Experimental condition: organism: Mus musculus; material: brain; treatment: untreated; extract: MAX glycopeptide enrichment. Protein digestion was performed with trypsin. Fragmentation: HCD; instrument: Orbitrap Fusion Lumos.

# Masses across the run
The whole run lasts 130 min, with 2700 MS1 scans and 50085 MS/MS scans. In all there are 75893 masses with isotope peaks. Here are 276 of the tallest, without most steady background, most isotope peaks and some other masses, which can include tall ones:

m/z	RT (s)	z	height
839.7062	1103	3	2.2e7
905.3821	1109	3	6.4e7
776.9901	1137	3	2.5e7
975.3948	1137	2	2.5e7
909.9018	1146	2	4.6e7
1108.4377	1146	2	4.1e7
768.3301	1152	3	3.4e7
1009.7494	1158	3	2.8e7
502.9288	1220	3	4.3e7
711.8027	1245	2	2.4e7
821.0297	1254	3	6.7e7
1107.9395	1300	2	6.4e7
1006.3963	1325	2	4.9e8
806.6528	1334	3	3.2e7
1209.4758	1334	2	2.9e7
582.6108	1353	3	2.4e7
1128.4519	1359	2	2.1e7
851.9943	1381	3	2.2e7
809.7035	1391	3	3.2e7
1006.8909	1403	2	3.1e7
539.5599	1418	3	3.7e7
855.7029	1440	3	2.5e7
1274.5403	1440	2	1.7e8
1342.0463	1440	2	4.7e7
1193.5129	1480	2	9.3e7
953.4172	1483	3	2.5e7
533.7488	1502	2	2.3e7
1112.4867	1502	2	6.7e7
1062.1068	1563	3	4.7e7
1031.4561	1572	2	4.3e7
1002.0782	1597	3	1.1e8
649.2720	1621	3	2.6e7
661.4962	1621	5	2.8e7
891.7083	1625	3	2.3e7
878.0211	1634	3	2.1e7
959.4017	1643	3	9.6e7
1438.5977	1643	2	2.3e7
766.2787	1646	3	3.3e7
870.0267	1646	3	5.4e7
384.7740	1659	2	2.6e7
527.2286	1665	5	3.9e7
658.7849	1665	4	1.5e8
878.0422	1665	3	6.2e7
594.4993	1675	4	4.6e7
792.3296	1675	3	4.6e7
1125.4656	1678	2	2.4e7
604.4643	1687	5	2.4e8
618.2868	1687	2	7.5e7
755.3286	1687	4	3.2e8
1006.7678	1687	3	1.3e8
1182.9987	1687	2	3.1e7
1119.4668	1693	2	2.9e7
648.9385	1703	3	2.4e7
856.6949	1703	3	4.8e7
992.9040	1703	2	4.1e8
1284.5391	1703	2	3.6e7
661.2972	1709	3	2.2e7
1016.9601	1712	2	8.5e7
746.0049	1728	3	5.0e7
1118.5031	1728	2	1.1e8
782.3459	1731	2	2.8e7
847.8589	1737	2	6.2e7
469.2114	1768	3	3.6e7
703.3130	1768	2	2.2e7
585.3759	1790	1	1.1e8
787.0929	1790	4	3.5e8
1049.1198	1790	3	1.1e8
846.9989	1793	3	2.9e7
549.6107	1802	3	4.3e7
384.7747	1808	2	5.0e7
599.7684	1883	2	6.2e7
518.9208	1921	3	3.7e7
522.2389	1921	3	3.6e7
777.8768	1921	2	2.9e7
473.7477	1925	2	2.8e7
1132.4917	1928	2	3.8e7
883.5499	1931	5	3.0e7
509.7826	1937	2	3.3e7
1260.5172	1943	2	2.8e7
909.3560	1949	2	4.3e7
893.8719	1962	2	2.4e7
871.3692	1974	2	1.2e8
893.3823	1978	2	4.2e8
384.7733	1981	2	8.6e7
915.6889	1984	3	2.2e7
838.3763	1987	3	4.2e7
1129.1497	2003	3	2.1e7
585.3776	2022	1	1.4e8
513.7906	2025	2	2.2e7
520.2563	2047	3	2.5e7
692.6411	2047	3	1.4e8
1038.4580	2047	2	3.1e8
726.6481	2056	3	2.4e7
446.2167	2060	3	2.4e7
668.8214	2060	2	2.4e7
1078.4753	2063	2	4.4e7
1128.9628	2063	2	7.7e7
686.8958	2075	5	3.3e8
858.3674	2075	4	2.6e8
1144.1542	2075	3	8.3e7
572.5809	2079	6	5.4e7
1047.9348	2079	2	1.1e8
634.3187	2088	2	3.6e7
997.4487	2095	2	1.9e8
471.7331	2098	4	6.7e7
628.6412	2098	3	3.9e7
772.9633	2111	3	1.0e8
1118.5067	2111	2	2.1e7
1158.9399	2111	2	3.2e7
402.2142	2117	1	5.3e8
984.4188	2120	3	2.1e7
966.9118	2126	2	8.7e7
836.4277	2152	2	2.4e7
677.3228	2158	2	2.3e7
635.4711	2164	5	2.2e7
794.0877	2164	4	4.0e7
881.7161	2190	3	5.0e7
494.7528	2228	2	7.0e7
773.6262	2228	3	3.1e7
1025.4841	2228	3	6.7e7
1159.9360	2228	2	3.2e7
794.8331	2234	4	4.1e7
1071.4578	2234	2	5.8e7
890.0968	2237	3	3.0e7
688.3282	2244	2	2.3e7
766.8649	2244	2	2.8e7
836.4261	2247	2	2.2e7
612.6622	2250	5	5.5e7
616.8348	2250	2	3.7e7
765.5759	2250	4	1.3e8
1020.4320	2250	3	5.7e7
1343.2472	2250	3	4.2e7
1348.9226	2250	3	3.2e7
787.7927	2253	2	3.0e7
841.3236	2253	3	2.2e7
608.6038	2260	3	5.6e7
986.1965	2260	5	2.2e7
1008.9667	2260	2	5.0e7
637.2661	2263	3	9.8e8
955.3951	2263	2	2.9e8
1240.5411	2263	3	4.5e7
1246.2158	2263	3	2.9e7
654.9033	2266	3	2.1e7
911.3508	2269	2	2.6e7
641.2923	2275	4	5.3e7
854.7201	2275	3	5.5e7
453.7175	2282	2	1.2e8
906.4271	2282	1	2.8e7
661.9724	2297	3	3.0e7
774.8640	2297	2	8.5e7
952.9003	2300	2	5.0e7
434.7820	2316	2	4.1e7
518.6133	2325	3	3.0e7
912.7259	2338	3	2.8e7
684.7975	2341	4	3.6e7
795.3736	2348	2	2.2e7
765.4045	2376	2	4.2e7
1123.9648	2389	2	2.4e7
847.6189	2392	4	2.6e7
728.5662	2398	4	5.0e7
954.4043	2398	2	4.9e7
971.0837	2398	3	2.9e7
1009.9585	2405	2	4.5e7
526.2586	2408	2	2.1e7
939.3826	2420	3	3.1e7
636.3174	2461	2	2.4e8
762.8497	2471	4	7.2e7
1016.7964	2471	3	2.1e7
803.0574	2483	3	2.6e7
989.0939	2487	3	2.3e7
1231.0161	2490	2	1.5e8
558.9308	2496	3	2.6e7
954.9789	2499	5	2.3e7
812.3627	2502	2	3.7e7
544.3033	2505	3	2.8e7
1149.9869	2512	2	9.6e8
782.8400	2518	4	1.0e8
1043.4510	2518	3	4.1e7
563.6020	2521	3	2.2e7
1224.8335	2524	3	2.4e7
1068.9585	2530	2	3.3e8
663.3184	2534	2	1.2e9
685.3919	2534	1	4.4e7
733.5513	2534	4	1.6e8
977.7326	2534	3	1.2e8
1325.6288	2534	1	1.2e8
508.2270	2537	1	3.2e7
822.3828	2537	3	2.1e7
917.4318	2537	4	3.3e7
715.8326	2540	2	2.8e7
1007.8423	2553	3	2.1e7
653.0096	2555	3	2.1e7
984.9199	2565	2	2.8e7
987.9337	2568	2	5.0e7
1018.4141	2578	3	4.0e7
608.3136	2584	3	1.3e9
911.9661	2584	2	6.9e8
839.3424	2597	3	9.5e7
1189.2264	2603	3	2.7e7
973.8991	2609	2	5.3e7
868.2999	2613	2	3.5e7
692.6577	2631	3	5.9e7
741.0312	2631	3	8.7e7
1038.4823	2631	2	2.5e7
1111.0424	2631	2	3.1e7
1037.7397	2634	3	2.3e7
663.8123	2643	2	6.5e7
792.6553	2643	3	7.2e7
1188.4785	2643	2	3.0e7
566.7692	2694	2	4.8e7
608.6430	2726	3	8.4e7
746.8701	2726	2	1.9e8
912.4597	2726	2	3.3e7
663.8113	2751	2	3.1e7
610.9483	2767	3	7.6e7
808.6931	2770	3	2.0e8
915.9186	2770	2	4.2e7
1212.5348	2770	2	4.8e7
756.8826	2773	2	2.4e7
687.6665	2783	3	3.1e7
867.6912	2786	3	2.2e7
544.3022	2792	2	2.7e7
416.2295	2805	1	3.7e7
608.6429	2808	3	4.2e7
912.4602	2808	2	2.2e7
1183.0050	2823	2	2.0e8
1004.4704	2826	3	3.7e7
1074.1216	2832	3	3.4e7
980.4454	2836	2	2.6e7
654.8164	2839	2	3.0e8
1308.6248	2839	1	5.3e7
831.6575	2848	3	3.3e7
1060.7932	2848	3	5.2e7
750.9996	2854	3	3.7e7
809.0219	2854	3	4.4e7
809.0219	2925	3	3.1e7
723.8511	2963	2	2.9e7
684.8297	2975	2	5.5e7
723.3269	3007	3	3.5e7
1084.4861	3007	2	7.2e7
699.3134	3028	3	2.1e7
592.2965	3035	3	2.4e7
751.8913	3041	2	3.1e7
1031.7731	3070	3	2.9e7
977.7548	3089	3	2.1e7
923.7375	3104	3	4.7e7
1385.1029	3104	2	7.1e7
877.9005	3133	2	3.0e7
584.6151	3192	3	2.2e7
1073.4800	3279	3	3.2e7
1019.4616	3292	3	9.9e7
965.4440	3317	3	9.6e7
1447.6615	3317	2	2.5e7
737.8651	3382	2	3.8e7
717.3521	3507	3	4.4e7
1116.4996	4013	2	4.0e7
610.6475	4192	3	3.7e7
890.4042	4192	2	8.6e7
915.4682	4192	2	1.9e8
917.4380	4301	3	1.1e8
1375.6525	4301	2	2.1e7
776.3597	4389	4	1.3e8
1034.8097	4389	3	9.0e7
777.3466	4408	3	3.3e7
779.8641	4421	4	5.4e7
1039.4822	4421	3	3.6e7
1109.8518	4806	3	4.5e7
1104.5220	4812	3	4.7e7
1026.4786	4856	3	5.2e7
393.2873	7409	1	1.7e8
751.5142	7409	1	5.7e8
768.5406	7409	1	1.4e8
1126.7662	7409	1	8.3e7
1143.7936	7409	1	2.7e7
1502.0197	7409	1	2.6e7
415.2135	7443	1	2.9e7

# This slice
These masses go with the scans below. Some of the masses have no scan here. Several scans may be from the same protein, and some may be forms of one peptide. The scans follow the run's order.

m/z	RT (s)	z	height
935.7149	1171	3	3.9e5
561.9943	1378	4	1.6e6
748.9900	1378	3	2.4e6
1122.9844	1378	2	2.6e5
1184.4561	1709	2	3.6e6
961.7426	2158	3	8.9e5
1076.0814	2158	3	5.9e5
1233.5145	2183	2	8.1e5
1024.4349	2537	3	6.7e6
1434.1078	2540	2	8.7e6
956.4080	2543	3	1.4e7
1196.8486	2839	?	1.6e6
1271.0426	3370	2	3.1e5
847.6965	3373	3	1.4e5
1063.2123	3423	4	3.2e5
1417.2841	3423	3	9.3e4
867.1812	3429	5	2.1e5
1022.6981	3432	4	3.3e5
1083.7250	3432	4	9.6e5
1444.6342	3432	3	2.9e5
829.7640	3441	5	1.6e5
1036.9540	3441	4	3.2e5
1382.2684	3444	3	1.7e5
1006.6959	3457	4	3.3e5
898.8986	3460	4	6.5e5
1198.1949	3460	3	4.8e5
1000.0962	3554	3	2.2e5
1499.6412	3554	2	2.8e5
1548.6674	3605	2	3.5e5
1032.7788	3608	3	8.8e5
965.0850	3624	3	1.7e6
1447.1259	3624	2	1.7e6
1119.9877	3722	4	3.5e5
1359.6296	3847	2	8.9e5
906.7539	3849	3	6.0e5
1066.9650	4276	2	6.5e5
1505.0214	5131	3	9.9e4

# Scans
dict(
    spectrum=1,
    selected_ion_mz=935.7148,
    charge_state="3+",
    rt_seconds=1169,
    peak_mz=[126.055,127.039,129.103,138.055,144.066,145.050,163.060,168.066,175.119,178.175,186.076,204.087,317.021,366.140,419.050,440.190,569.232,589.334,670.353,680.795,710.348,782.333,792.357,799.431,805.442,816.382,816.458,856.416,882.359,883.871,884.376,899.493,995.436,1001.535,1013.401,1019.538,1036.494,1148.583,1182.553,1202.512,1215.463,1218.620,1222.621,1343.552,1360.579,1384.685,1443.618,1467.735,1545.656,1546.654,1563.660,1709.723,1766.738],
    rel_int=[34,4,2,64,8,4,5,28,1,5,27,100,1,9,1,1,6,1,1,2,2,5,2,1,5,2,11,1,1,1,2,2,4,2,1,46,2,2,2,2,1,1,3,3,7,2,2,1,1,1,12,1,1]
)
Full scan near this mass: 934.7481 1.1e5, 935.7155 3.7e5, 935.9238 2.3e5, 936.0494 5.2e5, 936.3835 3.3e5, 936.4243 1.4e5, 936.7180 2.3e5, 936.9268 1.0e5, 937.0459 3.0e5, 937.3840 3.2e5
Likeliest peptide: STNHEPSEMSN[+1444.5339]K
How sure: 0.90
From: Cerebellin-4 (Cbln4, Q8BME9)
What each peak is:
  129.103 y1-18
  138.055 ox HexNAc fragment
  144.066 ox HexNAc fragment
  168.066 ox HexNAc-2H2O
  186.076 ox HexNAc-H2O
  204.087 ox HexNAc
  366.140 ox HexHexNAc
  440.190 b4
  569.232 b5
  680.795 Y0(2+)
  782.333 Y1(2+)
  792.357 y7
  882.359 b8
  883.871 Y2(2+)
  884.376 Y2(2+) 13C
  1013.401 b9
  1360.579 Y0
  1563.660 Y1
  1709.723 Y1+Fuc
  1766.738 Y2

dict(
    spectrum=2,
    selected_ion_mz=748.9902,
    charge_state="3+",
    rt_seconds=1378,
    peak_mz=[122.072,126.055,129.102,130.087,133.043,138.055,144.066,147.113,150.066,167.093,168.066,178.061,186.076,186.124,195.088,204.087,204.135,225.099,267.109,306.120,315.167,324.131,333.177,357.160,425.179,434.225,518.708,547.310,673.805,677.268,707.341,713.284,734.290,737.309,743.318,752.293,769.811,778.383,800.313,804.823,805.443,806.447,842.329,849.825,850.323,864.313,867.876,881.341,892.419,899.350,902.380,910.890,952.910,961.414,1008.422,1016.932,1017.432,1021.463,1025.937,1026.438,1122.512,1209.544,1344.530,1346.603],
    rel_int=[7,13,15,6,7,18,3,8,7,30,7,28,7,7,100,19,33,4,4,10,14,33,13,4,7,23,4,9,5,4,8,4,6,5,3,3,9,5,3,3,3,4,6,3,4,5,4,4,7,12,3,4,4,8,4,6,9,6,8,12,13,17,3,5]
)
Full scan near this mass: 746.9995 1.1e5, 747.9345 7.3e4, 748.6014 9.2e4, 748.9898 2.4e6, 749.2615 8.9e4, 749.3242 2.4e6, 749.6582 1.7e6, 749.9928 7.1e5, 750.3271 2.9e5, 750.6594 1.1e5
Likeliest peptide: GHETSGNTDHSTENAC[+57.0215]LTEGK
How sure: 0.99
From: Tectonin beta-propeller repeat-containing protein 1 (Tecpr1, Q80VP0)
What each peak is:
  129.102 y1-18
  130.087 y1-17
  133.043 immonium C(cam)
  147.113 y1
  167.093 y3(2+)
  186.124 y2-18
  195.088 b2
  204.087 b4-18(2+)
  204.135 y2
  225.099 internal HS
  267.109 internal HE
  306.120 b3-18
  315.167 y3-18
  324.131 b3
  333.177 y3
  425.179 b4
  434.225 y4
  518.708 b10(2+)
  547.310 y5
  673.805 y12(2+)
  677.268 b13(2+)
  707.341 y6
  734.290 b14(2+)
  743.318 parent-17(3+)
  769.811 b15(2+)
  778.383 y7
  849.825 b16(2+)
  850.323 b16(2+) 13C
  881.341 b9-18
  892.419 y8
  899.350 b9
  902.380 y17-17(2+)
  910.890 y17(2+)
  952.910 y18-17(2+)
  961.414 y18(2+)
  1016.932 y19-18(2+)
  1017.432 y19-17(2+)
  1021.463 y9
  1025.937 y19(2+)
  1026.438 y19(2+) 13C
  1122.512 y10
  1209.544 y11
  1346.603 y12

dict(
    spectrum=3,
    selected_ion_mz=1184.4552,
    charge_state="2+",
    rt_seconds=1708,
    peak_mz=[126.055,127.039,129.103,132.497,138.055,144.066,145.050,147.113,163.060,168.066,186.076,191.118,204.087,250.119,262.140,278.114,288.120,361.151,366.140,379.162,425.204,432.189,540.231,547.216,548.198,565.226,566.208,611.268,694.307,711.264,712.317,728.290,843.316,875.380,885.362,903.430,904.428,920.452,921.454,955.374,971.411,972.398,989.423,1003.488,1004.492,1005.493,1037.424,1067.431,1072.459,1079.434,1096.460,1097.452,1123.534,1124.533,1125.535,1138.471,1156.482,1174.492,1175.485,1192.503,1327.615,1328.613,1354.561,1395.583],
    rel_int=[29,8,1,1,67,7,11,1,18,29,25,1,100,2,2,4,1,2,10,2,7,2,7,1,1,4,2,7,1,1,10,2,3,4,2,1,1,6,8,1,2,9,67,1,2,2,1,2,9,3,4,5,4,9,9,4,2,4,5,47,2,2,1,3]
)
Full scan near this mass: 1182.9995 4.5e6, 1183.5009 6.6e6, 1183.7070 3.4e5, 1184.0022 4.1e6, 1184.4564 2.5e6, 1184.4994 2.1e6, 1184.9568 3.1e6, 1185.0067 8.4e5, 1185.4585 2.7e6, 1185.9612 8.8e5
Likeliest peptide: N[+1378.4757]YTADYDK
How sure: 0.90
From: Erlin-1 (Erlin1, Q91X78) (or a close relative)
What each peak is:
  129.103 y1-18
  138.055 ox HexNAc fragment
  144.066 ox HexNAc fragment
  147.113 y1
  168.066 ox HexNAc-2H2O
  186.076 ox HexNAc-H2O
  204.087 ox HexNAc
  250.119 a2
  262.140 y2
  278.114 b2
  288.120 internal TAD
  361.151 b3-18
  366.140 ox HexHexNAc
  379.162 b3
  425.204 y3
  432.189 b4-18
  540.231 y4
  547.216 b5-18
  548.198 b5-17
  565.226 b5
  611.268 y5
  694.307 y6-18
  711.264 b6-17
  712.317 y6
  728.290 b6
  843.316 b7
  875.380 y7
  989.423 Y0
  1192.503 Y1
  1395.583 Y2

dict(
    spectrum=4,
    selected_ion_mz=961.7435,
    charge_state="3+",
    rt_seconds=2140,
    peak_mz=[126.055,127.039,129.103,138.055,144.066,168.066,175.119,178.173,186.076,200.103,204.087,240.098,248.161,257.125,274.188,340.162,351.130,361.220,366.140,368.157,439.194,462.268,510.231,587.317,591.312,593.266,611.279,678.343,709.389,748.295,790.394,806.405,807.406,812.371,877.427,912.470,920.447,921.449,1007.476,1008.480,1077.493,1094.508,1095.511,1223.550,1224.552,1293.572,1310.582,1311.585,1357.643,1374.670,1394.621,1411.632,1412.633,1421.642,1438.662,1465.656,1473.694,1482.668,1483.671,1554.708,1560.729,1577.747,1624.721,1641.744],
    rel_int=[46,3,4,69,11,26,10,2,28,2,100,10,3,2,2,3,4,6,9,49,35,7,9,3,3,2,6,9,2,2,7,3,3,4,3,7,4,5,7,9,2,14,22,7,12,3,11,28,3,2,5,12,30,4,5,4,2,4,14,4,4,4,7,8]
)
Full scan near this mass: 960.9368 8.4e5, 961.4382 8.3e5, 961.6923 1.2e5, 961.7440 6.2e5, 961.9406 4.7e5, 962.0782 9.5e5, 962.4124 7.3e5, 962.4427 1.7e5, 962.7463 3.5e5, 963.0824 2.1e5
Likeliest peptide: QM[+15.9949]VENFSPNQTK with an N-glycan of about 1445 Da, composition not settled
How sure: 0.90
From: Neurofascin (Nfasc, Q810U3)
What each peak is:
  129.103 y1-18
  138.055 ox HexNAc fragment
  144.066 ox HexNAc fragment
  168.066 ox HexNAc-2H2O
  186.076 ox HexNAc-H2O
  204.087 ox HexNAc
  248.161 y2
  340.162 internal PNQ
  366.140 ox HexHexNAc
  587.317 y5
  748.295 b6-17
  1293.572 y11-17
  1310.582 y11
  1438.662 Y0
  1641.744 Y1

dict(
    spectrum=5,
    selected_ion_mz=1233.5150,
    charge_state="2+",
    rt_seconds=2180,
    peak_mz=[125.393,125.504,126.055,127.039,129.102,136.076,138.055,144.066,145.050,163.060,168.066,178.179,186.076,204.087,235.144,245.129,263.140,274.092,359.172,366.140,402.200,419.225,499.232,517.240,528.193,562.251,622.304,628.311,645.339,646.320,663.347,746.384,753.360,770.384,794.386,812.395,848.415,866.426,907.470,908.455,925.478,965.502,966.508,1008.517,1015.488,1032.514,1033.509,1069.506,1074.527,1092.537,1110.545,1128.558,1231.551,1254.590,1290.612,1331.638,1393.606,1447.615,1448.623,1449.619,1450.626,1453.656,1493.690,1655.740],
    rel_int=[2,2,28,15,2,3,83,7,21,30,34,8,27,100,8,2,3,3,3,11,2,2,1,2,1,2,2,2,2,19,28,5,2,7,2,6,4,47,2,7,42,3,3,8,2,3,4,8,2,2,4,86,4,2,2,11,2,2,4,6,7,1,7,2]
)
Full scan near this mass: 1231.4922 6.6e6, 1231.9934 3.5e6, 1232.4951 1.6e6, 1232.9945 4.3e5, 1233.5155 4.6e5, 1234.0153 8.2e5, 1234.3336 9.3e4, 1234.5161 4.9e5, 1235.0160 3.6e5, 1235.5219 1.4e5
Likeliest peptide: YVPFN[+1540.5285]GTK
How sure: 0.90
From: Neurofascin (Nfasc, Q810U3)
What each peak is:
  129.102 y1-18
  136.076 immonium Y
  138.055 ox HexNAc fragment
  144.066 ox HexNAc fragment
  168.066 ox HexNAc-2H2O
  186.076 ox HexNAc-H2O
  204.087 ox HexNAc
  235.144 a2
  245.129 b2-18
  263.140 b2
  359.172 internal PFN
  366.140 ox HexHexNAc
  402.200 y4-17
  419.225 y4
  517.240 internal PFNGT
  528.193 ox Hex2HexNAc
  645.339 y6-18
  646.320 y6-17
  663.347 y6
  925.478 Y0
  1128.558 Y1
  1331.638 Y2
  1493.690 Y3
  1655.740 Y4

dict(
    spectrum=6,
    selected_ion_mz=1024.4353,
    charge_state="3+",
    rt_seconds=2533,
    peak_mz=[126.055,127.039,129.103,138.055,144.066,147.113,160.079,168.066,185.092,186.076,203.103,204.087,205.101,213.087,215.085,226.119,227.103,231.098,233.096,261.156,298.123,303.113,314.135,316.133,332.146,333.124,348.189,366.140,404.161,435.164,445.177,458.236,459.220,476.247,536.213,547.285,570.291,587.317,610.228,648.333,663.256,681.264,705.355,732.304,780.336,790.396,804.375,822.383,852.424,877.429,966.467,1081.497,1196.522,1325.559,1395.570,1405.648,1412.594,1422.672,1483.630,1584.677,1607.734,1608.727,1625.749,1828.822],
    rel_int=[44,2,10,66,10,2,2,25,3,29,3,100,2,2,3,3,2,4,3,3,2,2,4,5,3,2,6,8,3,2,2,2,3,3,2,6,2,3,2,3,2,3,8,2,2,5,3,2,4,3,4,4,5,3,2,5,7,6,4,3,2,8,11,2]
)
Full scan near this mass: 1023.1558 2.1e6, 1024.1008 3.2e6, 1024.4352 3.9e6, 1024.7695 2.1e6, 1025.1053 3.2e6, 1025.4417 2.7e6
Likeliest peptide: no peptide assigned

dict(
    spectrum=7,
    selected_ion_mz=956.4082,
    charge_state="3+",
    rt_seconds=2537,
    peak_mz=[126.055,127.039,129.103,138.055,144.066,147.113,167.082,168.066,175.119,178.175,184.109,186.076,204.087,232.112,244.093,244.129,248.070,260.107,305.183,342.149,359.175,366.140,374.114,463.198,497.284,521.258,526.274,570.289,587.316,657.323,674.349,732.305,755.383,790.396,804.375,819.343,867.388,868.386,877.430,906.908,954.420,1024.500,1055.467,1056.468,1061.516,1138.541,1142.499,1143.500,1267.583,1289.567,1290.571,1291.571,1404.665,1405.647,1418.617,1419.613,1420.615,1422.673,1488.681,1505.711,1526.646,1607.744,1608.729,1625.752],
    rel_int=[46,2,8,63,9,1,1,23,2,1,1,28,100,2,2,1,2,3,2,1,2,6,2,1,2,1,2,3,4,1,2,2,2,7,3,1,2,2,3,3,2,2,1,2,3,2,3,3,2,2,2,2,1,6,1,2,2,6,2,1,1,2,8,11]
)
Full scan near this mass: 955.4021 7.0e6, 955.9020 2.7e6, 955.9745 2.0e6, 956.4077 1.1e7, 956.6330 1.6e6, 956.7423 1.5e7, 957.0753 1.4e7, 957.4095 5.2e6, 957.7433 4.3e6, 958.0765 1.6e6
Likeliest peptide: QMVENFSPNQTK with an N-glycan of about 1445 Da, composition not settled
How sure: 0.90
From: Neurofascin (Nfasc, Q810U3)
What each peak is:
  129.103 y1-18
  138.055 ox HexNAc fragment
  144.066 ox HexNAc fragment
  147.113 y1
  168.066 ox HexNAc-2H2O
  186.076 ox HexNAc-H2O
  204.087 ox HexNAc
  232.112 a2
  244.093 internal EN
  260.107 b2
  342.149 b3-17
  359.175 b3
  366.140 ox HexHexNAc
  570.289 y5-17
  587.316 y5
  657.323 y6-17
  674.349 y6
  732.305 b6-17
  819.343 b7-17
  1422.673 Y0
  1625.752 Y1

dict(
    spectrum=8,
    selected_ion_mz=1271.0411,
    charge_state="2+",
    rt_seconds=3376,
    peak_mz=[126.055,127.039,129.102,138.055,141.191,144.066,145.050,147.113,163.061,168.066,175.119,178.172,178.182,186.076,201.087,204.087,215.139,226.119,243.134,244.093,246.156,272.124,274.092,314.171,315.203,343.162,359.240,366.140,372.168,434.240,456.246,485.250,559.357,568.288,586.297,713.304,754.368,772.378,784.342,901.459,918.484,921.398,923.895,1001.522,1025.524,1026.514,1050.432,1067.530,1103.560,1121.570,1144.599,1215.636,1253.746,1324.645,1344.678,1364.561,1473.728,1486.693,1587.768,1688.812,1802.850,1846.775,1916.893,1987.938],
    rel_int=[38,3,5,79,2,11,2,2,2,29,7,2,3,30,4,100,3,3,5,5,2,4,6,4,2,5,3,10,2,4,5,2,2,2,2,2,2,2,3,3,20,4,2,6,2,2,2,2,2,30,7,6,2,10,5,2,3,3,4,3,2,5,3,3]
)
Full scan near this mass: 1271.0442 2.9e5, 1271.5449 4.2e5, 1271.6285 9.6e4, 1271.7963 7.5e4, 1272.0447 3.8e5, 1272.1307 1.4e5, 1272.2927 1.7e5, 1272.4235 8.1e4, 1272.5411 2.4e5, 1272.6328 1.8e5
Likeliest peptide: WANITWK, glycosylated (about 1623 Da of glycan, composition uncertain)
How sure: 0.90
From: Neurofascin (Nfasc, Q810U3)
What each peak is:
  129.102 y1-18
  138.055 ox HexNAc fragment
  144.066 ox HexNAc fragment
  147.113 y1
  168.066 ox HexNAc-2H2O
  186.076 ox HexNAc-H2O
  204.087 ox HexNAc
  215.139 internal IT
  366.140 ox HexHexNAc
  372.168 b3
  434.240 y3
  485.250 b4
  568.288 b5-18
  586.297 b5
  754.368 b6-18
  772.378 b6
  918.484 Y0
  1121.570 Y1
  1324.645 Y2
  1486.693 Y3

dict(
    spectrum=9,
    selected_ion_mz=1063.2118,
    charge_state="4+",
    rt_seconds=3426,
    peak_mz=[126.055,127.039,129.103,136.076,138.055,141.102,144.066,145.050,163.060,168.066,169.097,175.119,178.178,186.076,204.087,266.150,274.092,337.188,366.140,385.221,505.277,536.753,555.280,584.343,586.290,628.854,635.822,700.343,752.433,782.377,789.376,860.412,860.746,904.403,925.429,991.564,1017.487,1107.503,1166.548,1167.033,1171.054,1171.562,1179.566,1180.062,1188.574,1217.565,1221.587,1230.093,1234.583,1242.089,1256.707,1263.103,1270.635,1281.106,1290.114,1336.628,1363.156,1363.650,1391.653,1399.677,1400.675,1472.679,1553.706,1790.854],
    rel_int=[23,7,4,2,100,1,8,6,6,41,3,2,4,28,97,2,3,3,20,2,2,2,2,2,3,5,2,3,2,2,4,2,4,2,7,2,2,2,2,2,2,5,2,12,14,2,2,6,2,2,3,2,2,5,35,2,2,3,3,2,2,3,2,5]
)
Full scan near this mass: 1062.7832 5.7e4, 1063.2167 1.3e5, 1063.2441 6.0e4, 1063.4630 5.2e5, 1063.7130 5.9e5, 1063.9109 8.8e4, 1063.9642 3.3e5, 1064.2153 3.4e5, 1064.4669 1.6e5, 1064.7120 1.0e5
Likeliest peptide: HNFRPGTDFVVEYIDSNHTK, glycosylated (about 1874 Da of glycan, composition uncertain)
How sure: 0.90
From: Neurofascin (Nfasc, Q810U3)
What each peak is:
  129.103 y1-18
  136.076 immonium Y
  138.055 ox HexNAc fragment
  144.066 ox HexNAc fragment
  168.066 ox HexNAc-2H2O
  186.076 ox HexNAc-H2O
  204.087 ox HexNAc
  366.140 ox HexHexNAc
  385.221 y3
  536.753 b9(2+)
  555.280 b4
  586.290 y5
  635.822 b11(2+)
  700.343 b12(2+)
  860.412 Y1(3+)
  860.746 Y1(3+) 13C
  925.429 b8
  1171.562 b10
  1270.635 b11
  1290.114 Y1(2+)
  1391.653 Y2(2+)
  1399.677 b12
  1400.675 b12 13C
  1472.679 Y3(2+)
  1553.706 Y4(2+)
  1790.854 b15

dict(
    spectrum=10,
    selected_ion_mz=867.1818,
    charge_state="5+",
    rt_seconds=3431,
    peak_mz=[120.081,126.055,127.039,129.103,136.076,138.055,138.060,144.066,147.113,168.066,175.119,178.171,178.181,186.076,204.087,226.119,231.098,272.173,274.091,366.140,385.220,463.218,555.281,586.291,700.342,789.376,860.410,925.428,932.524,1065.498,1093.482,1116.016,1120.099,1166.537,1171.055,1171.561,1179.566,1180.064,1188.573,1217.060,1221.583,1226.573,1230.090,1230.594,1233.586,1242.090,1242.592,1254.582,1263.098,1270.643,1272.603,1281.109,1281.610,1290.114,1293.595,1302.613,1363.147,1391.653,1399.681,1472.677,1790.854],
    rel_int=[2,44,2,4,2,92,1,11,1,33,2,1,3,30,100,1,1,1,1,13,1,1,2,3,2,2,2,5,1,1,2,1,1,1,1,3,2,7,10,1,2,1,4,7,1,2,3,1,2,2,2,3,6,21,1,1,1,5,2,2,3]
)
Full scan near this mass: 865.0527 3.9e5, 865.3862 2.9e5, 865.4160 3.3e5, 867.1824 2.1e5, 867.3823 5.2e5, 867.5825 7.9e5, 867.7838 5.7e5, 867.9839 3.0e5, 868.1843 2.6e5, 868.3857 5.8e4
Likeliest peptide: HNFRPGTDFVVEYIDSNHTK, glycosylated (about 1956 Da of glycan, composition uncertain)
How sure: 0.90
From: Neurofascin (Nfasc, Q810U3)
What each peak is:
  120.081 immonium F
  129.103 y1-18
  136.076 immonium Y
  138.055 ox HexNAc fragment
  144.066 ox HexNAc fragment
  147.113 y1
  168.066 ox HexNAc-2H2O
  186.076 ox HexNAc-H2O
  204.087 ox HexNAc
  366.140 ox HexHexNAc
  385.220 y3
  463.218 b8(2+)
  555.281 b4
  586.291 y5
  700.342 b12(2+)
  860.410 Y1(3+)
  925.428 b8
  1171.561 b10
  1270.643 b11
  1290.114 Y1(2+)
  1363.147 Y1+Fuc(2+)
  1391.653 Y2(2+)
  1399.681 b12
  1472.677 Y3(2+)
  1790.854 b15

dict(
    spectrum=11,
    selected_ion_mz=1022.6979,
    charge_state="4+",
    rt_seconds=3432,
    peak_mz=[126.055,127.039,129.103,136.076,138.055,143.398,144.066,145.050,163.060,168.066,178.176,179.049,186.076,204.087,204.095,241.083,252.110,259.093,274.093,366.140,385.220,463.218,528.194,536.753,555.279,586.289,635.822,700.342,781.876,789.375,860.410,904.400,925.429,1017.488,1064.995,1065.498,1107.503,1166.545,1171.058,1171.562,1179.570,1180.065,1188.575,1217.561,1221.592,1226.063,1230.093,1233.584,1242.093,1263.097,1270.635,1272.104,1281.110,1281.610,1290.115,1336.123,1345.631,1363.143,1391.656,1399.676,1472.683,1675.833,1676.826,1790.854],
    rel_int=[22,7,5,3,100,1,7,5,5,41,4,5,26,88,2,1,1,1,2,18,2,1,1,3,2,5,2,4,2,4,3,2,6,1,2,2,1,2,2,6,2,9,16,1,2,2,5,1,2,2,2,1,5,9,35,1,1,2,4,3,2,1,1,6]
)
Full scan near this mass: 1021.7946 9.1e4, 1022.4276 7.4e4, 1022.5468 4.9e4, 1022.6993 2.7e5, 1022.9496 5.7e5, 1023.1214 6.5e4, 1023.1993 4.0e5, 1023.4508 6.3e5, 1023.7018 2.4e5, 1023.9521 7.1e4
Likeliest peptide: HNFRPGTDFVVEYIDSNHTK with an N-glycan of about 1712 Da, composition not settled
How sure: 0.90
From: Neurofascin (Nfasc, Q810U3)
What each peak is:
  129.103 y1-18
  136.076 immonium Y
  138.055 ox HexNAc fragment
  144.066 ox HexNAc fragment
  168.066 ox HexNAc-2H2O
  186.076 ox HexNAc-H2O
  204.087 ox HexNAc
  252.110 b2
  366.140 ox HexHexNAc
  385.220 y3
  463.218 b8(2+)
  528.194 ox Hex2HexNAc
  536.753 b9(2+)
  555.279 b4
  635.822 b11(2+)
  700.342 b12(2+)
  781.876 b13(2+)
  860.410 Y1(3+)
  925.429 b8
  1064.995 b18(2+)
  1065.498 b18(2+) 13C
  1171.562 b10
  1270.635 b11
  1290.115 Y1(2+)
  1363.143 Y1+Fuc(2+)
  1391.656 Y2(2+)
  1399.676 b12
  1472.683 Y3(2+)
  1675.833 b14
  1676.826 b14 13C
  1790.854 b15

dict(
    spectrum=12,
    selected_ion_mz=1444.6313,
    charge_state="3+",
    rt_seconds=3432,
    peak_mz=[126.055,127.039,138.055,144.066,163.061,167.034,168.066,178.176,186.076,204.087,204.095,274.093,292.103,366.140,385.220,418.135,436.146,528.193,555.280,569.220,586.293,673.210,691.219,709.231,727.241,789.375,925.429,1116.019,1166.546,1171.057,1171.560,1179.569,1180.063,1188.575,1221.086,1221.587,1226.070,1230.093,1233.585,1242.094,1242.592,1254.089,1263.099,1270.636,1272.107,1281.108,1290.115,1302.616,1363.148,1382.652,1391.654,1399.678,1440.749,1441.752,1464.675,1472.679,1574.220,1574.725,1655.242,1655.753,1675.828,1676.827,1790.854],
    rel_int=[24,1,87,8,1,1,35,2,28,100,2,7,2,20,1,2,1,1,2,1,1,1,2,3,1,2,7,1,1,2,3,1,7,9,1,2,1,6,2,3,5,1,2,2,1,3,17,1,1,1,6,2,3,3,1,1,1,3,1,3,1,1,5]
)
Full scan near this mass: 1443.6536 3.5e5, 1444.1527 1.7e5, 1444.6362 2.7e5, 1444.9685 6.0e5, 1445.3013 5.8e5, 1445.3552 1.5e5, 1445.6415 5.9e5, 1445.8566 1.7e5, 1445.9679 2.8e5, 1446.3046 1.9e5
Likeliest peptide: HNFRPGTDFVVEYIDSNHTK carrying about 1956 Da of N-glycan of unsettled composition
How sure: 0.90
From: Neurofascin (Nfasc, Q810U3)
What each peak is:
  138.055 ox HexNAc fragment
  144.066 ox HexNAc fragment
  168.066 ox HexNAc-2H2O
  186.076 ox HexNAc-H2O
  204.087 ox HexNAc
  366.140 ox HexHexNAc
  385.220 y3
  528.193 ox Hex2HexNAc
  555.280 b4
  586.293 y5
  925.429 b8
  1171.560 b10
  1270.636 b11
  1290.115 Y1(2+)
  1363.148 Y1+Fuc(2+)
  1382.652 b12-17
  1391.654 Y2(2+)
  1399.678 b12
  1464.675 Y2+Fuc(2+)
  1472.679 Y3(2+)
  1675.828 b14
  1676.827 b14 13C
  1790.854 b15

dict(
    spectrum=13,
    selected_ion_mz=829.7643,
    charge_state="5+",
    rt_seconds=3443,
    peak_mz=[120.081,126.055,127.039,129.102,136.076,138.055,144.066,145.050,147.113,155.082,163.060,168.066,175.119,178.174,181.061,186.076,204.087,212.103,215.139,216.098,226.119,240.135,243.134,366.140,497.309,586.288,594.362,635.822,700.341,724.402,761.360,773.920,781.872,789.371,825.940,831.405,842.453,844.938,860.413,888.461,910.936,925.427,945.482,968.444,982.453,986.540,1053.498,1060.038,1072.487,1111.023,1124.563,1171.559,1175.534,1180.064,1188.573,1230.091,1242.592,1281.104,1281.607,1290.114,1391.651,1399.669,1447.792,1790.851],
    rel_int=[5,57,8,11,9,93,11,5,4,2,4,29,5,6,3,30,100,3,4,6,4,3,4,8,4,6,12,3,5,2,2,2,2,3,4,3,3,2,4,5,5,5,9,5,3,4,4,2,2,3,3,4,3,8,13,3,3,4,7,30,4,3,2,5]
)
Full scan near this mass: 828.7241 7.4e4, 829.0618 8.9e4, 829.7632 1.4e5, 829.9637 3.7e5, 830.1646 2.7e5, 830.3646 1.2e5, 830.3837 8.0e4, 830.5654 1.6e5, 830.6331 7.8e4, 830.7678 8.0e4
Likeliest peptide: HNFRPGTDFVVEYIDSNHTK plus an N-glycan near 1769 Da; its composition is open
How sure: 0.90
From: Neurofascin (Nfasc, Q810U3)
What each peak is:
  120.081 immonium F
  129.102 y1-18
  136.076 immonium Y
  138.055 ox HexNAc fragment
  144.066 ox HexNAc fragment
  147.113 y1
  155.082 internal PG
  168.066 ox HexNAc-2H2O
  186.076 ox HexNAc-H2O
  204.087 ox HexNAc
  366.140 ox HexHexNAc
  586.288 y5
  635.822 b11(2+)
  700.341 b12(2+)
  781.872 b13(2+)
  860.413 Y1(3+)
  925.427 b8
  1072.487 b9
  1111.023 y19-18(2+)
  1171.559 b10
  1290.114 Y1(2+)
  1391.651 Y2(2+)
  1399.669 b12
  1790.851 b15

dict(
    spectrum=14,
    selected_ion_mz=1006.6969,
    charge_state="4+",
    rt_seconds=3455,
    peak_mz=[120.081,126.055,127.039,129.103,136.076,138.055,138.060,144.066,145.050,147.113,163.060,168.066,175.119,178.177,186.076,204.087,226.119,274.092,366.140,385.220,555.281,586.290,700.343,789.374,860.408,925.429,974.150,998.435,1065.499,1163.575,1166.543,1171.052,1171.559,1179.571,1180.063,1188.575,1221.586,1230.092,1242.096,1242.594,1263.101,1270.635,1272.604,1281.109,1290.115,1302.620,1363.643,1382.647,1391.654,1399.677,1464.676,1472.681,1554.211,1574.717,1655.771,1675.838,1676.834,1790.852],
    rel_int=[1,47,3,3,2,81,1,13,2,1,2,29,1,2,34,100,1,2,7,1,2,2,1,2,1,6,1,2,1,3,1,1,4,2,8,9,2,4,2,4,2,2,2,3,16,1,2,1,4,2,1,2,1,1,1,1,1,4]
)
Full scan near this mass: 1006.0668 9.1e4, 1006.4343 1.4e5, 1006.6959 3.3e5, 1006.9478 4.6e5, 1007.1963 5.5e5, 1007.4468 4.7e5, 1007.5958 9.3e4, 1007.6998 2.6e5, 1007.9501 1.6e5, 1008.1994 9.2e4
Likeliest peptide: HNFRPGTDFVVEYIDSNHTK with an N-glycan of about 1648 Da, composition not settled
How sure: 0.90
From: Neurofascin (Nfasc, Q810U3)
What each peak is:
  120.081 immonium F
  129.103 y1-18
  136.076 immonium Y
  138.055 ox HexNAc fragment
  144.066 ox HexNAc fragment
  147.113 y1
  168.066 ox HexNAc-2H2O
  186.076 ox HexNAc-H2O
  204.087 ox HexNAc
  366.140 ox HexHexNAc
  385.220 y3
  555.281 b4
  586.290 y5
  700.343 b12(2+)
  860.408 Y1(3+)
  925.429 b8
  1171.559 b10
  1270.635 b11
  1290.115 Y1(2+)
  1382.647 b12-17
  1391.654 Y2(2+)
  1399.677 b12
  1464.676 Y2+Fuc(2+)
  1472.681 Y3(2+)
  1675.838 b14
  1676.834 b14 13C
  1790.852 b15

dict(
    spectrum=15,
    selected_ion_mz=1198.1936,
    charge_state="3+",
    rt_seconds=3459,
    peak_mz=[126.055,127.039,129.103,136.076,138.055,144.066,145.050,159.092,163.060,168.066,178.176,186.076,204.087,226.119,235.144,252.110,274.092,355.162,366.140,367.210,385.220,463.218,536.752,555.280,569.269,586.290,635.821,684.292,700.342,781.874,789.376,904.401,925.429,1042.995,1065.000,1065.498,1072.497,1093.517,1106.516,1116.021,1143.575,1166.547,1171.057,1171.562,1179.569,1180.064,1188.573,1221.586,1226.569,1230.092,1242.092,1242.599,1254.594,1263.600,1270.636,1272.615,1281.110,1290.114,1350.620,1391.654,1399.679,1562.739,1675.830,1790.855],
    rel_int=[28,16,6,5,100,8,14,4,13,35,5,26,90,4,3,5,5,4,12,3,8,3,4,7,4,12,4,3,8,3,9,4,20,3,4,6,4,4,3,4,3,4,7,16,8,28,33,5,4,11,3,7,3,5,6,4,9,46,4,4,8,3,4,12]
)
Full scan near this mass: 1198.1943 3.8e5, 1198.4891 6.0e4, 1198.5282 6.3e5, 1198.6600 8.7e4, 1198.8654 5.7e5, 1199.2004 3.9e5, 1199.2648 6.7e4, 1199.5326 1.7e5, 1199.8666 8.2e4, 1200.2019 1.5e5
Likeliest peptide: HNFRPGTDFVVEYIDSN[+1216.4229]HTK
How sure: 0.90
From: Neurofascin (Nfasc, Q810U3)
What each peak is:
  129.103 y1-18
  136.076 immonium Y
  138.055 ox HexNAc fragment
  144.066 ox HexNAc fragment
  168.066 ox HexNAc-2H2O
  186.076 ox HexNAc-H2O
  204.087 ox HexNAc
  252.110 b2
  366.140 ox HexHexNAc
  367.210 y3-18
  385.220 y3
  463.218 b8(2+)
  536.752 b9(2+)
  555.280 b4
  569.269 y5-17
  586.290 y5
  635.821 b11(2+)
  684.292 y6-17
  700.342 b12(2+)
  781.874 b13(2+)
  925.429 b8
  1065.000 b18(2+)
  1065.498 b18(2+) 13C
  1072.497 b9
  1106.516 y9
  1143.575 a10
  1171.562 b10
  1270.636 b11
  1290.114 Y1(2+)
  1391.654 Y2(2+)
  1399.679 b12
  1562.739 b13
  1675.830 b14
  1790.855 b15

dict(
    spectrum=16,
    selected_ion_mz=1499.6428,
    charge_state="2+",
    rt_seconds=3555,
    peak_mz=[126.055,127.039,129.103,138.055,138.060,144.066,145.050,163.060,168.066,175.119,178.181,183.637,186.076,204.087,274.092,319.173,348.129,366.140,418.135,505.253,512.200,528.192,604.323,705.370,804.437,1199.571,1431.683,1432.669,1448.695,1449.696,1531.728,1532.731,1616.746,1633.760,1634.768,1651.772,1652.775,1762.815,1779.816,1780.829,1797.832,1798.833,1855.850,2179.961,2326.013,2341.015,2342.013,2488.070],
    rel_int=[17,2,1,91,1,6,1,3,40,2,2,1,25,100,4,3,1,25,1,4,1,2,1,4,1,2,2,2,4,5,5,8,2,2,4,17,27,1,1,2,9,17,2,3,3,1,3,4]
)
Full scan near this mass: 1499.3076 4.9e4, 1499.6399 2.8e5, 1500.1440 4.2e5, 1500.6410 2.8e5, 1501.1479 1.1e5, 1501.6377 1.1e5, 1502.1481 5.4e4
Likeliest peptide: ETWNNVTVWGSR carrying about 1550 Da of N-glycan of unsettled composition
How sure: 0.90
From: Neurofascin (Nfasc, Q810U3)
What each peak is:
  138.055 ox HexNAc fragment
  144.066 ox HexNAc fragment
  168.066 ox HexNAc-2H2O
  175.119 y1
  186.076 ox HexNAc-H2O
  204.087 ox HexNAc
  319.173 y3
  366.140 ox HexHexNAc
  505.253 y4
  512.200 ox HexHexNAcFuc
  528.192 ox Hex2HexNAc
  604.323 y5
  705.370 y6
  804.437 y7
  1448.695 Y0
  1449.696 Y0 13C
  1651.772 Y1
  1652.775 Y1 13C
  1797.832 Y1+Fuc
  1798.833 Y1+Fuc 13C
  2341.015 Y5
  2342.013 Y5 13C

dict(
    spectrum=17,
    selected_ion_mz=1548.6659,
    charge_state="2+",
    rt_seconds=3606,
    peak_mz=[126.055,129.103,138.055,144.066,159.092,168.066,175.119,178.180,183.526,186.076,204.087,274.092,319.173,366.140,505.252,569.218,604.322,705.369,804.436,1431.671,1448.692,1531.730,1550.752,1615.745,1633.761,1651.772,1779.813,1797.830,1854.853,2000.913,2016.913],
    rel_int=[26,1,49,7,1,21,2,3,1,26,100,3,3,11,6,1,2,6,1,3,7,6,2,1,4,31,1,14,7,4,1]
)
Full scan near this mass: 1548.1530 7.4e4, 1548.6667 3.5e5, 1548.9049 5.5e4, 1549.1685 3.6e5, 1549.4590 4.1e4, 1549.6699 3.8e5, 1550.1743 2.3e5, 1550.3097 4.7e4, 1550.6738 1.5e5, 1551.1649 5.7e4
Likeliest peptide: ETWNN[+1647.6132]VTVWGSR
How sure: 0.90
From: Neurofascin (Nfasc, Q810U3)
What each peak is:
  138.055 ox HexNAc fragment
  144.066 ox HexNAc fragment
  159.092 immonium W
  168.066 ox HexNAc-2H2O
  175.119 y1
  186.076 ox HexNAc-H2O
  204.087 ox HexNAc
  319.173 y3
  366.140 ox HexHexNAc
  505.252 y4
  604.322 y5
  705.369 y6
  804.436 y7
  1448.692 Y0
  1651.772 Y1
  1797.830 Y1+Fuc
  1854.853 Y2
  2000.913 Y2+Fuc
  2016.913 Y3

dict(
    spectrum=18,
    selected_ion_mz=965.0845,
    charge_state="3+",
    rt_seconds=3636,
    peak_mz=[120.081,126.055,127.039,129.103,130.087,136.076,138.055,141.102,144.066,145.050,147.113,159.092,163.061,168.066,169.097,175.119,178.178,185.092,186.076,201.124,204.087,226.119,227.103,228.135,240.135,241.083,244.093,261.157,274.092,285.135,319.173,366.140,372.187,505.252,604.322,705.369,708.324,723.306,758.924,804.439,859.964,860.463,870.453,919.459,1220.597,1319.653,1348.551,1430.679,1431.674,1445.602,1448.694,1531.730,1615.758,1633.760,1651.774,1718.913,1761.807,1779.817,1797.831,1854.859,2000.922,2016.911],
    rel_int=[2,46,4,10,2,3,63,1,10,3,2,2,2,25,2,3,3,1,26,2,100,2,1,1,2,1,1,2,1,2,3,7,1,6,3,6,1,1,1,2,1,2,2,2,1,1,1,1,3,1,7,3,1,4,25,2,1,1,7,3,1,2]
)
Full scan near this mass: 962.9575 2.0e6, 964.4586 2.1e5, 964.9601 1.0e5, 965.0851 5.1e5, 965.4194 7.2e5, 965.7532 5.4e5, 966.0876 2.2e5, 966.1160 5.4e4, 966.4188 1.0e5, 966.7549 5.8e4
Likeliest peptide: ETWNN[+1444.5339]VTVWGSR
How sure: 0.90
From: Neurofascin (Nfasc, Q810U3)
What each peak is:
  138.055 ox HexNAc fragment
  144.066 ox HexNAc fragment
  159.092 immonium W
  168.066 ox HexNAc-2H2O
  175.119 y1
  186.076 ox HexNAc-H2O
  201.124 internal VT
  204.087 ox HexNAc
  319.173 y3
  366.140 ox HexHexNAc
  505.252 y4
  604.322 y5
  705.369 y6
  804.439 y7
  1319.653 y11
  1448.694 Y0
  1651.774 Y1
  1797.831 Y1+Fuc
  1854.859 Y2
  2000.922 Y2+Fuc
  2016.911 Y3

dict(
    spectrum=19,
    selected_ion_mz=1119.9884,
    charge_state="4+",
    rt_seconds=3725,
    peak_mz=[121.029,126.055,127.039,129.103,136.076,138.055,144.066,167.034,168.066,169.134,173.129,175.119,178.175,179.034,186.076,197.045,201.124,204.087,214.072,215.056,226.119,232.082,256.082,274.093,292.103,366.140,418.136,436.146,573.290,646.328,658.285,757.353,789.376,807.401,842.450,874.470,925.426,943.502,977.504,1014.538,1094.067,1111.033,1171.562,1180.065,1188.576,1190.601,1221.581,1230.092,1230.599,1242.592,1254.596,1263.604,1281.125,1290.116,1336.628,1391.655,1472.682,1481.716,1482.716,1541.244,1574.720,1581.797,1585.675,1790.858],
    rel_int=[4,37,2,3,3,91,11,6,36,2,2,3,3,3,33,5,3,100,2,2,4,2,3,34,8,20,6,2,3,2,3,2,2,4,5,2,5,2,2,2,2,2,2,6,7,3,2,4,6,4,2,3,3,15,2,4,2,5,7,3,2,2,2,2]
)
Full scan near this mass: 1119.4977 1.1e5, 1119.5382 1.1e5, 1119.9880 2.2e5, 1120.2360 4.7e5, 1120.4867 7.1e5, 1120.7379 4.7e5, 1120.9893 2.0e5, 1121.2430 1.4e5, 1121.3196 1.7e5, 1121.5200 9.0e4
Likeliest peptide: no reliable match

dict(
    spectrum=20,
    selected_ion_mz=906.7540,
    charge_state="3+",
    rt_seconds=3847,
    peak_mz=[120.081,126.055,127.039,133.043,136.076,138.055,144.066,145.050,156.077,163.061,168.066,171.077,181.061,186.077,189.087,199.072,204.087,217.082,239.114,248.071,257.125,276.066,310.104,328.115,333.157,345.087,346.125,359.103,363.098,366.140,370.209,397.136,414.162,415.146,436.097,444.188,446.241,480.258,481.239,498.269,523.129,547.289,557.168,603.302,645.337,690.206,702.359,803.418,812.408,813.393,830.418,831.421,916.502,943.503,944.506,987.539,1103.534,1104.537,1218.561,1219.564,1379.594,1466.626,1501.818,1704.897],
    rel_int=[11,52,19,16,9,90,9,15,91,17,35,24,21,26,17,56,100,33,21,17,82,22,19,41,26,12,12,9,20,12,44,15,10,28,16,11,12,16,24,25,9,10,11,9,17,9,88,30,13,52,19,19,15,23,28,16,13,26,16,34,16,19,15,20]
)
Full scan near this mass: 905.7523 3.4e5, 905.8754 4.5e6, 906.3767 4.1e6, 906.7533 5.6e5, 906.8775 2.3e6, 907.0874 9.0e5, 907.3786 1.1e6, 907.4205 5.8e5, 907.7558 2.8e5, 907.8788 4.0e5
Likeliest peptide: VLN[+1216.4229]STAISLQWNR
How sure: 0.90
From: Neurofascin (Nfasc, A0A087WPX3)
What each peak is:
  138.055 ox HexNAc fragment
  144.066 ox HexNAc fragment
  168.066 ox HexNAc-2H2O
  186.077 ox HexNAc-H2O
  204.087 ox HexNAc
  366.140 ox HexHexNAc
  603.302 y4
  645.337 y11(2+)
  803.418 y6
  916.502 y7
  987.539 y8
  1501.818 Y0
  1704.897 Y1

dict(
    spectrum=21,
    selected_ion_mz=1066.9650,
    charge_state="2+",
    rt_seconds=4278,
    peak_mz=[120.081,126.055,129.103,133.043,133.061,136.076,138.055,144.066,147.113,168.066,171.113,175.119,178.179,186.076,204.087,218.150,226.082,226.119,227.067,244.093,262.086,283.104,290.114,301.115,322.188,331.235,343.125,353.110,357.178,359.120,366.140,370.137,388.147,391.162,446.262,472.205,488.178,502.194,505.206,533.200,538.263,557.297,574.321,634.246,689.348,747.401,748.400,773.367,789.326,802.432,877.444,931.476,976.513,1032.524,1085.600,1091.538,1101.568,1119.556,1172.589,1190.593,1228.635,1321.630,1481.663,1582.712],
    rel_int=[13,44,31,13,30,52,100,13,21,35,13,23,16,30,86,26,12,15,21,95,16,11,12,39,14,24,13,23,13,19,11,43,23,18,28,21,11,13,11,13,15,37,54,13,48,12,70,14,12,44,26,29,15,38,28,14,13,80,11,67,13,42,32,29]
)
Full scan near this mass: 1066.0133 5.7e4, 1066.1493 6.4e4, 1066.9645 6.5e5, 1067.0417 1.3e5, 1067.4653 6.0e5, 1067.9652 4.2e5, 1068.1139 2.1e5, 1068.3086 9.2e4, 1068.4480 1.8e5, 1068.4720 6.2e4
Likeliest peptide: DQGSYTC[+57.0215]MASTELDQDLAK
How sure: 0.99
From: Neurofascin (Nfasc, Q810U3)
What each peak is:
  129.103 y1-18
  133.043 immonium C(cam)
  136.076 immonium Y
  147.113 y1
  218.150 y2
  226.082 b2-18
  227.067 b2-17
  244.093 b2
  262.086 internal TC[+57.0215]
  283.104 b3-18
  301.115 b3
  331.235 y3
  357.178 internal LDQ
  359.120 internal DQD
  370.137 b4-18
  388.147 b4
  446.262 y4
  472.205 internal LDQD
  533.200 b5-18
  557.297 y5-17
  574.321 y5
  634.246 b6-18
  689.348 y6
  802.432 y7
  931.476 y8
  1032.524 y9
  1119.556 y10
  1172.589 y11-18
  1190.593 y11
  1321.630 y12
  1481.663 y13
  1582.712 y14

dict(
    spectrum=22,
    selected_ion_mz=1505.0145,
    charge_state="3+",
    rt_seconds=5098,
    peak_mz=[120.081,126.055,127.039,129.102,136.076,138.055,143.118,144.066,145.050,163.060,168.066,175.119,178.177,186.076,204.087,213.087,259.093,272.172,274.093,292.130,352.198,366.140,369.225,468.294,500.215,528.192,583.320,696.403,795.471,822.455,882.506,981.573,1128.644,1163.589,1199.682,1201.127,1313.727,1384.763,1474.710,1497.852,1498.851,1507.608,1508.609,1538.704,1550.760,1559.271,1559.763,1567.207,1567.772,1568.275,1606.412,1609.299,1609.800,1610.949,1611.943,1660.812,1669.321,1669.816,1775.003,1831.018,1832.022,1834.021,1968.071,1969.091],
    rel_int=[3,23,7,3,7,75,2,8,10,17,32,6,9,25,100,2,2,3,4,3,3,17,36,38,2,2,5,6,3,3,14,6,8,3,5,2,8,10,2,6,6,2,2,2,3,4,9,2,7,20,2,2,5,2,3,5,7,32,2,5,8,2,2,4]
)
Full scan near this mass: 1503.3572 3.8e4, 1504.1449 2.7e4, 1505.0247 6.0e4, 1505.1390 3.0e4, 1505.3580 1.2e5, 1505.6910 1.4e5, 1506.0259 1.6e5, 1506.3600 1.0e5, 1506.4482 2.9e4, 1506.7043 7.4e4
Likeliest peptide: AVYQC[+57.0215]NTSNEHGYLLANAFVSVLDVPPR carrying about 1378 Da of N-glycan of unsettled composition
How sure: 0.90
From: Neurofascin (Nfasc, Q810U3)
What each peak is:
  120.081 immonium F
  136.076 immonium Y
  138.055 ox HexNAc fragment
  143.118 a2
  144.066 ox HexNAc fragment
  168.066 ox HexNAc-2H2O
  175.119 y1
  186.076 ox HexNAc-H2O
  204.087 ox HexNAc
  272.172 y2
  292.130 internal YQ
  352.198 y3-17
  366.140 ox HexHexNAc
  369.225 y3
  468.294 y4
  528.192 ox Hex2HexNAc
  583.320 y5
  696.403 y6
  795.471 y7
  882.506 y8
  981.573 y9
  1128.644 y10
  1199.682 y11
  1313.727 y12
  1384.763 y13
  1497.852 y14
  1498.851 y14 13C
  1567.772 Y0(2+)
  1568.275 Y0(2+) 13C
  1669.321 Y1(2+)
  1831.018 y17
  1832.022 y17 13C
  1968.071 y18
  1969.091 y18 13C

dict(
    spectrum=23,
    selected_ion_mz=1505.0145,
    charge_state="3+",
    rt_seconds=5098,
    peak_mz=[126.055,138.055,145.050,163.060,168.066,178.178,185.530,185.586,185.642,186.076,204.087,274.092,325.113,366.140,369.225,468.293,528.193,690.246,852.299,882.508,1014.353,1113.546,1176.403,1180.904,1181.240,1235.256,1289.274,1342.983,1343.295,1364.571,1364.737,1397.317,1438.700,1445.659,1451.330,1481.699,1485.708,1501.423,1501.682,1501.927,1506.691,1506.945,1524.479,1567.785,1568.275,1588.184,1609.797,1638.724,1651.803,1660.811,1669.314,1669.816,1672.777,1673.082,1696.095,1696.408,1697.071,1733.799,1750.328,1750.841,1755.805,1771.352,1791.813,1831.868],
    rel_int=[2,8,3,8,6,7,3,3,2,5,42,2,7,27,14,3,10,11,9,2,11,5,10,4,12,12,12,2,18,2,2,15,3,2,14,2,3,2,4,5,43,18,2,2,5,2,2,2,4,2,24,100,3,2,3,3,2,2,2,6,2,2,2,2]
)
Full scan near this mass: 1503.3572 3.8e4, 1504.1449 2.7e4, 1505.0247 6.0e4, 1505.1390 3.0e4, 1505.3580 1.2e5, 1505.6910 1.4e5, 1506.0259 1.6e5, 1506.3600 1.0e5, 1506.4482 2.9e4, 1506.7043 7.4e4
Likeliest peptide: unidentified

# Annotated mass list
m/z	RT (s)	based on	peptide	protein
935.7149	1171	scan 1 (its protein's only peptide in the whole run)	STNHEPSEMSN[+1444.5339]K	Cbln4 (rests on one peptide)
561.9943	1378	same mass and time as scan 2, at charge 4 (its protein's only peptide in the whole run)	GHETSGNTDHSTENAC[+57.0215]LTEGK	Tecpr1 (rests on one peptide)
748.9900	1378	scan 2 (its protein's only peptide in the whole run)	GHETSGNTDHSTENAC[+57.0215]LTEGK	Tecpr1 (rests on one peptide)
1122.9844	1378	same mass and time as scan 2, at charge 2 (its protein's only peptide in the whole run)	GHETSGNTDHSTENAC[+57.0215]LTEGK	Tecpr1 (rests on one peptide)
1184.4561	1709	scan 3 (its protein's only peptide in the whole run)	N[+1378.4757]YTADYDK	Erlin1 (or a close relative) (rests on one peptide)
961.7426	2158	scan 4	QM[+15.9949]VENFSPNQTK, glycosylated (about 1445 Da of glycan, composition uncertain)	Nfasc
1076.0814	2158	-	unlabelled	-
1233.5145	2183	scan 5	YVPFN[+1540.5285]GTK	Nfasc
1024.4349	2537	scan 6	unlabelled	-
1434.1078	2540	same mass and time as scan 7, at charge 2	QMVENFSPNQTK, glycosylated (about 1445 Da of glycan, composition uncertain)	Nfasc
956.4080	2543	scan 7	QMVENFSPNQTK carrying about 1445 Da of N-glycan of unsettled composition	Nfasc
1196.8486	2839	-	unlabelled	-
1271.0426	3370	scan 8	WANITWK with an N-glycan of about 1623 Da, composition not settled	Nfasc
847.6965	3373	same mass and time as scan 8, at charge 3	WANITWK plus an N-glycan near 1623 Da; its composition is open	Nfasc
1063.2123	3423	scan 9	HNFRPGTDFVVEYIDSNHTK with an N-glycan of about 1874 Da, composition not settled	Nfasc
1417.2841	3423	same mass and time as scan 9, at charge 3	HNFRPGTDFVVEYIDSNHTK plus an N-glycan near 1874 Da; its composition is open	Nfasc
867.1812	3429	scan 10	HNFRPGTDFVVEYIDSNHTK carrying about 1956 Da of N-glycan of unsettled composition	Nfasc
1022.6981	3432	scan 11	HNFRPGTDFVVEYIDSNHTK carrying about 1712 Da of N-glycan of unsettled composition	Nfasc
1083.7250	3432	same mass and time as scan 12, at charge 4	HNFRPGTDFVVEYIDSNHTK carrying about 1956 Da of N-glycan of unsettled composition	Nfasc
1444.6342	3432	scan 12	HNFRPGTDFVVEYIDSNHTK carrying about 1956 Da of N-glycan of unsettled composition	Nfasc
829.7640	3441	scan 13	HNFRPGTDFVVEYIDSNHTK, glycosylated (about 1769 Da of glycan, composition uncertain)	Nfasc
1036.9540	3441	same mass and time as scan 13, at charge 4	HNFRPGTDFVVEYIDSNHTK plus an N-glycan near 1769 Da; its composition is open	Nfasc
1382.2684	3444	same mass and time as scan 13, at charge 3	HNFRPGTDFVVEYIDSNHTK plus an N-glycan near 1769 Da; its composition is open	Nfasc
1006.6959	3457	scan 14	HNFRPGTDFVVEYIDSNHTK plus an N-glycan near 1648 Da; its composition is open	Nfasc
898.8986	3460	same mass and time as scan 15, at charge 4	HNFRPGTDFVVEYIDSN[+1216.4229]HTK	Nfasc
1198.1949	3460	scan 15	HNFRPGTDFVVEYIDSN[+1216.4229]HTK	Nfasc
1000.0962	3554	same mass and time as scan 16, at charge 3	ETWNNVTVWGSR with an N-glycan of about 1550 Da, composition not settled	Nfasc
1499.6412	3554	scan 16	ETWNNVTVWGSR plus an N-glycan near 1550 Da; its composition is open	Nfasc
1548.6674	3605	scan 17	ETWNN[+1647.6132]VTVWGSR	Nfasc
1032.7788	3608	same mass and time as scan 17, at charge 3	ETWNN[+1647.6132]VTVWGSR	Nfasc
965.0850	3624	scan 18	ETWNN[+1444.5339]VTVWGSR	Nfasc
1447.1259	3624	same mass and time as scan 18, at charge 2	ETWNN[+1444.5339]VTVWGSR	Nfasc
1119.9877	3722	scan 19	unlabelled	-
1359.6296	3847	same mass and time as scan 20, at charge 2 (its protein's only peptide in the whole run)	VLN[+1216.4229]STAISLQWNR	Nfasc (rests on one peptide)
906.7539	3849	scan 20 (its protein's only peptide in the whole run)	VLN[+1216.4229]STAISLQWNR	Nfasc (rests on one peptide)
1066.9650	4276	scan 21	DQGSYTC[+57.0215]MASTELDQDLAK	Nfasc
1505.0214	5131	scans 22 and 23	AVYQC[+57.0215]NTSNEHGYLLANAFVSVLDVPPR carrying about 1378 Da of N-glycan of unsettled composition	Nfasc

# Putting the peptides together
- Scans 4, 5, 7, 8, 9, 10, 11, 12, 13, 14, 15, 16, 17, 18, 21 and 22: 7 peptides of Neurofascin (Nfasc, Q810U3). These scans cover residues 404-431, 586-604, 774-785, 862-869, 873-884 and 1024-1050 of its 1240 residues.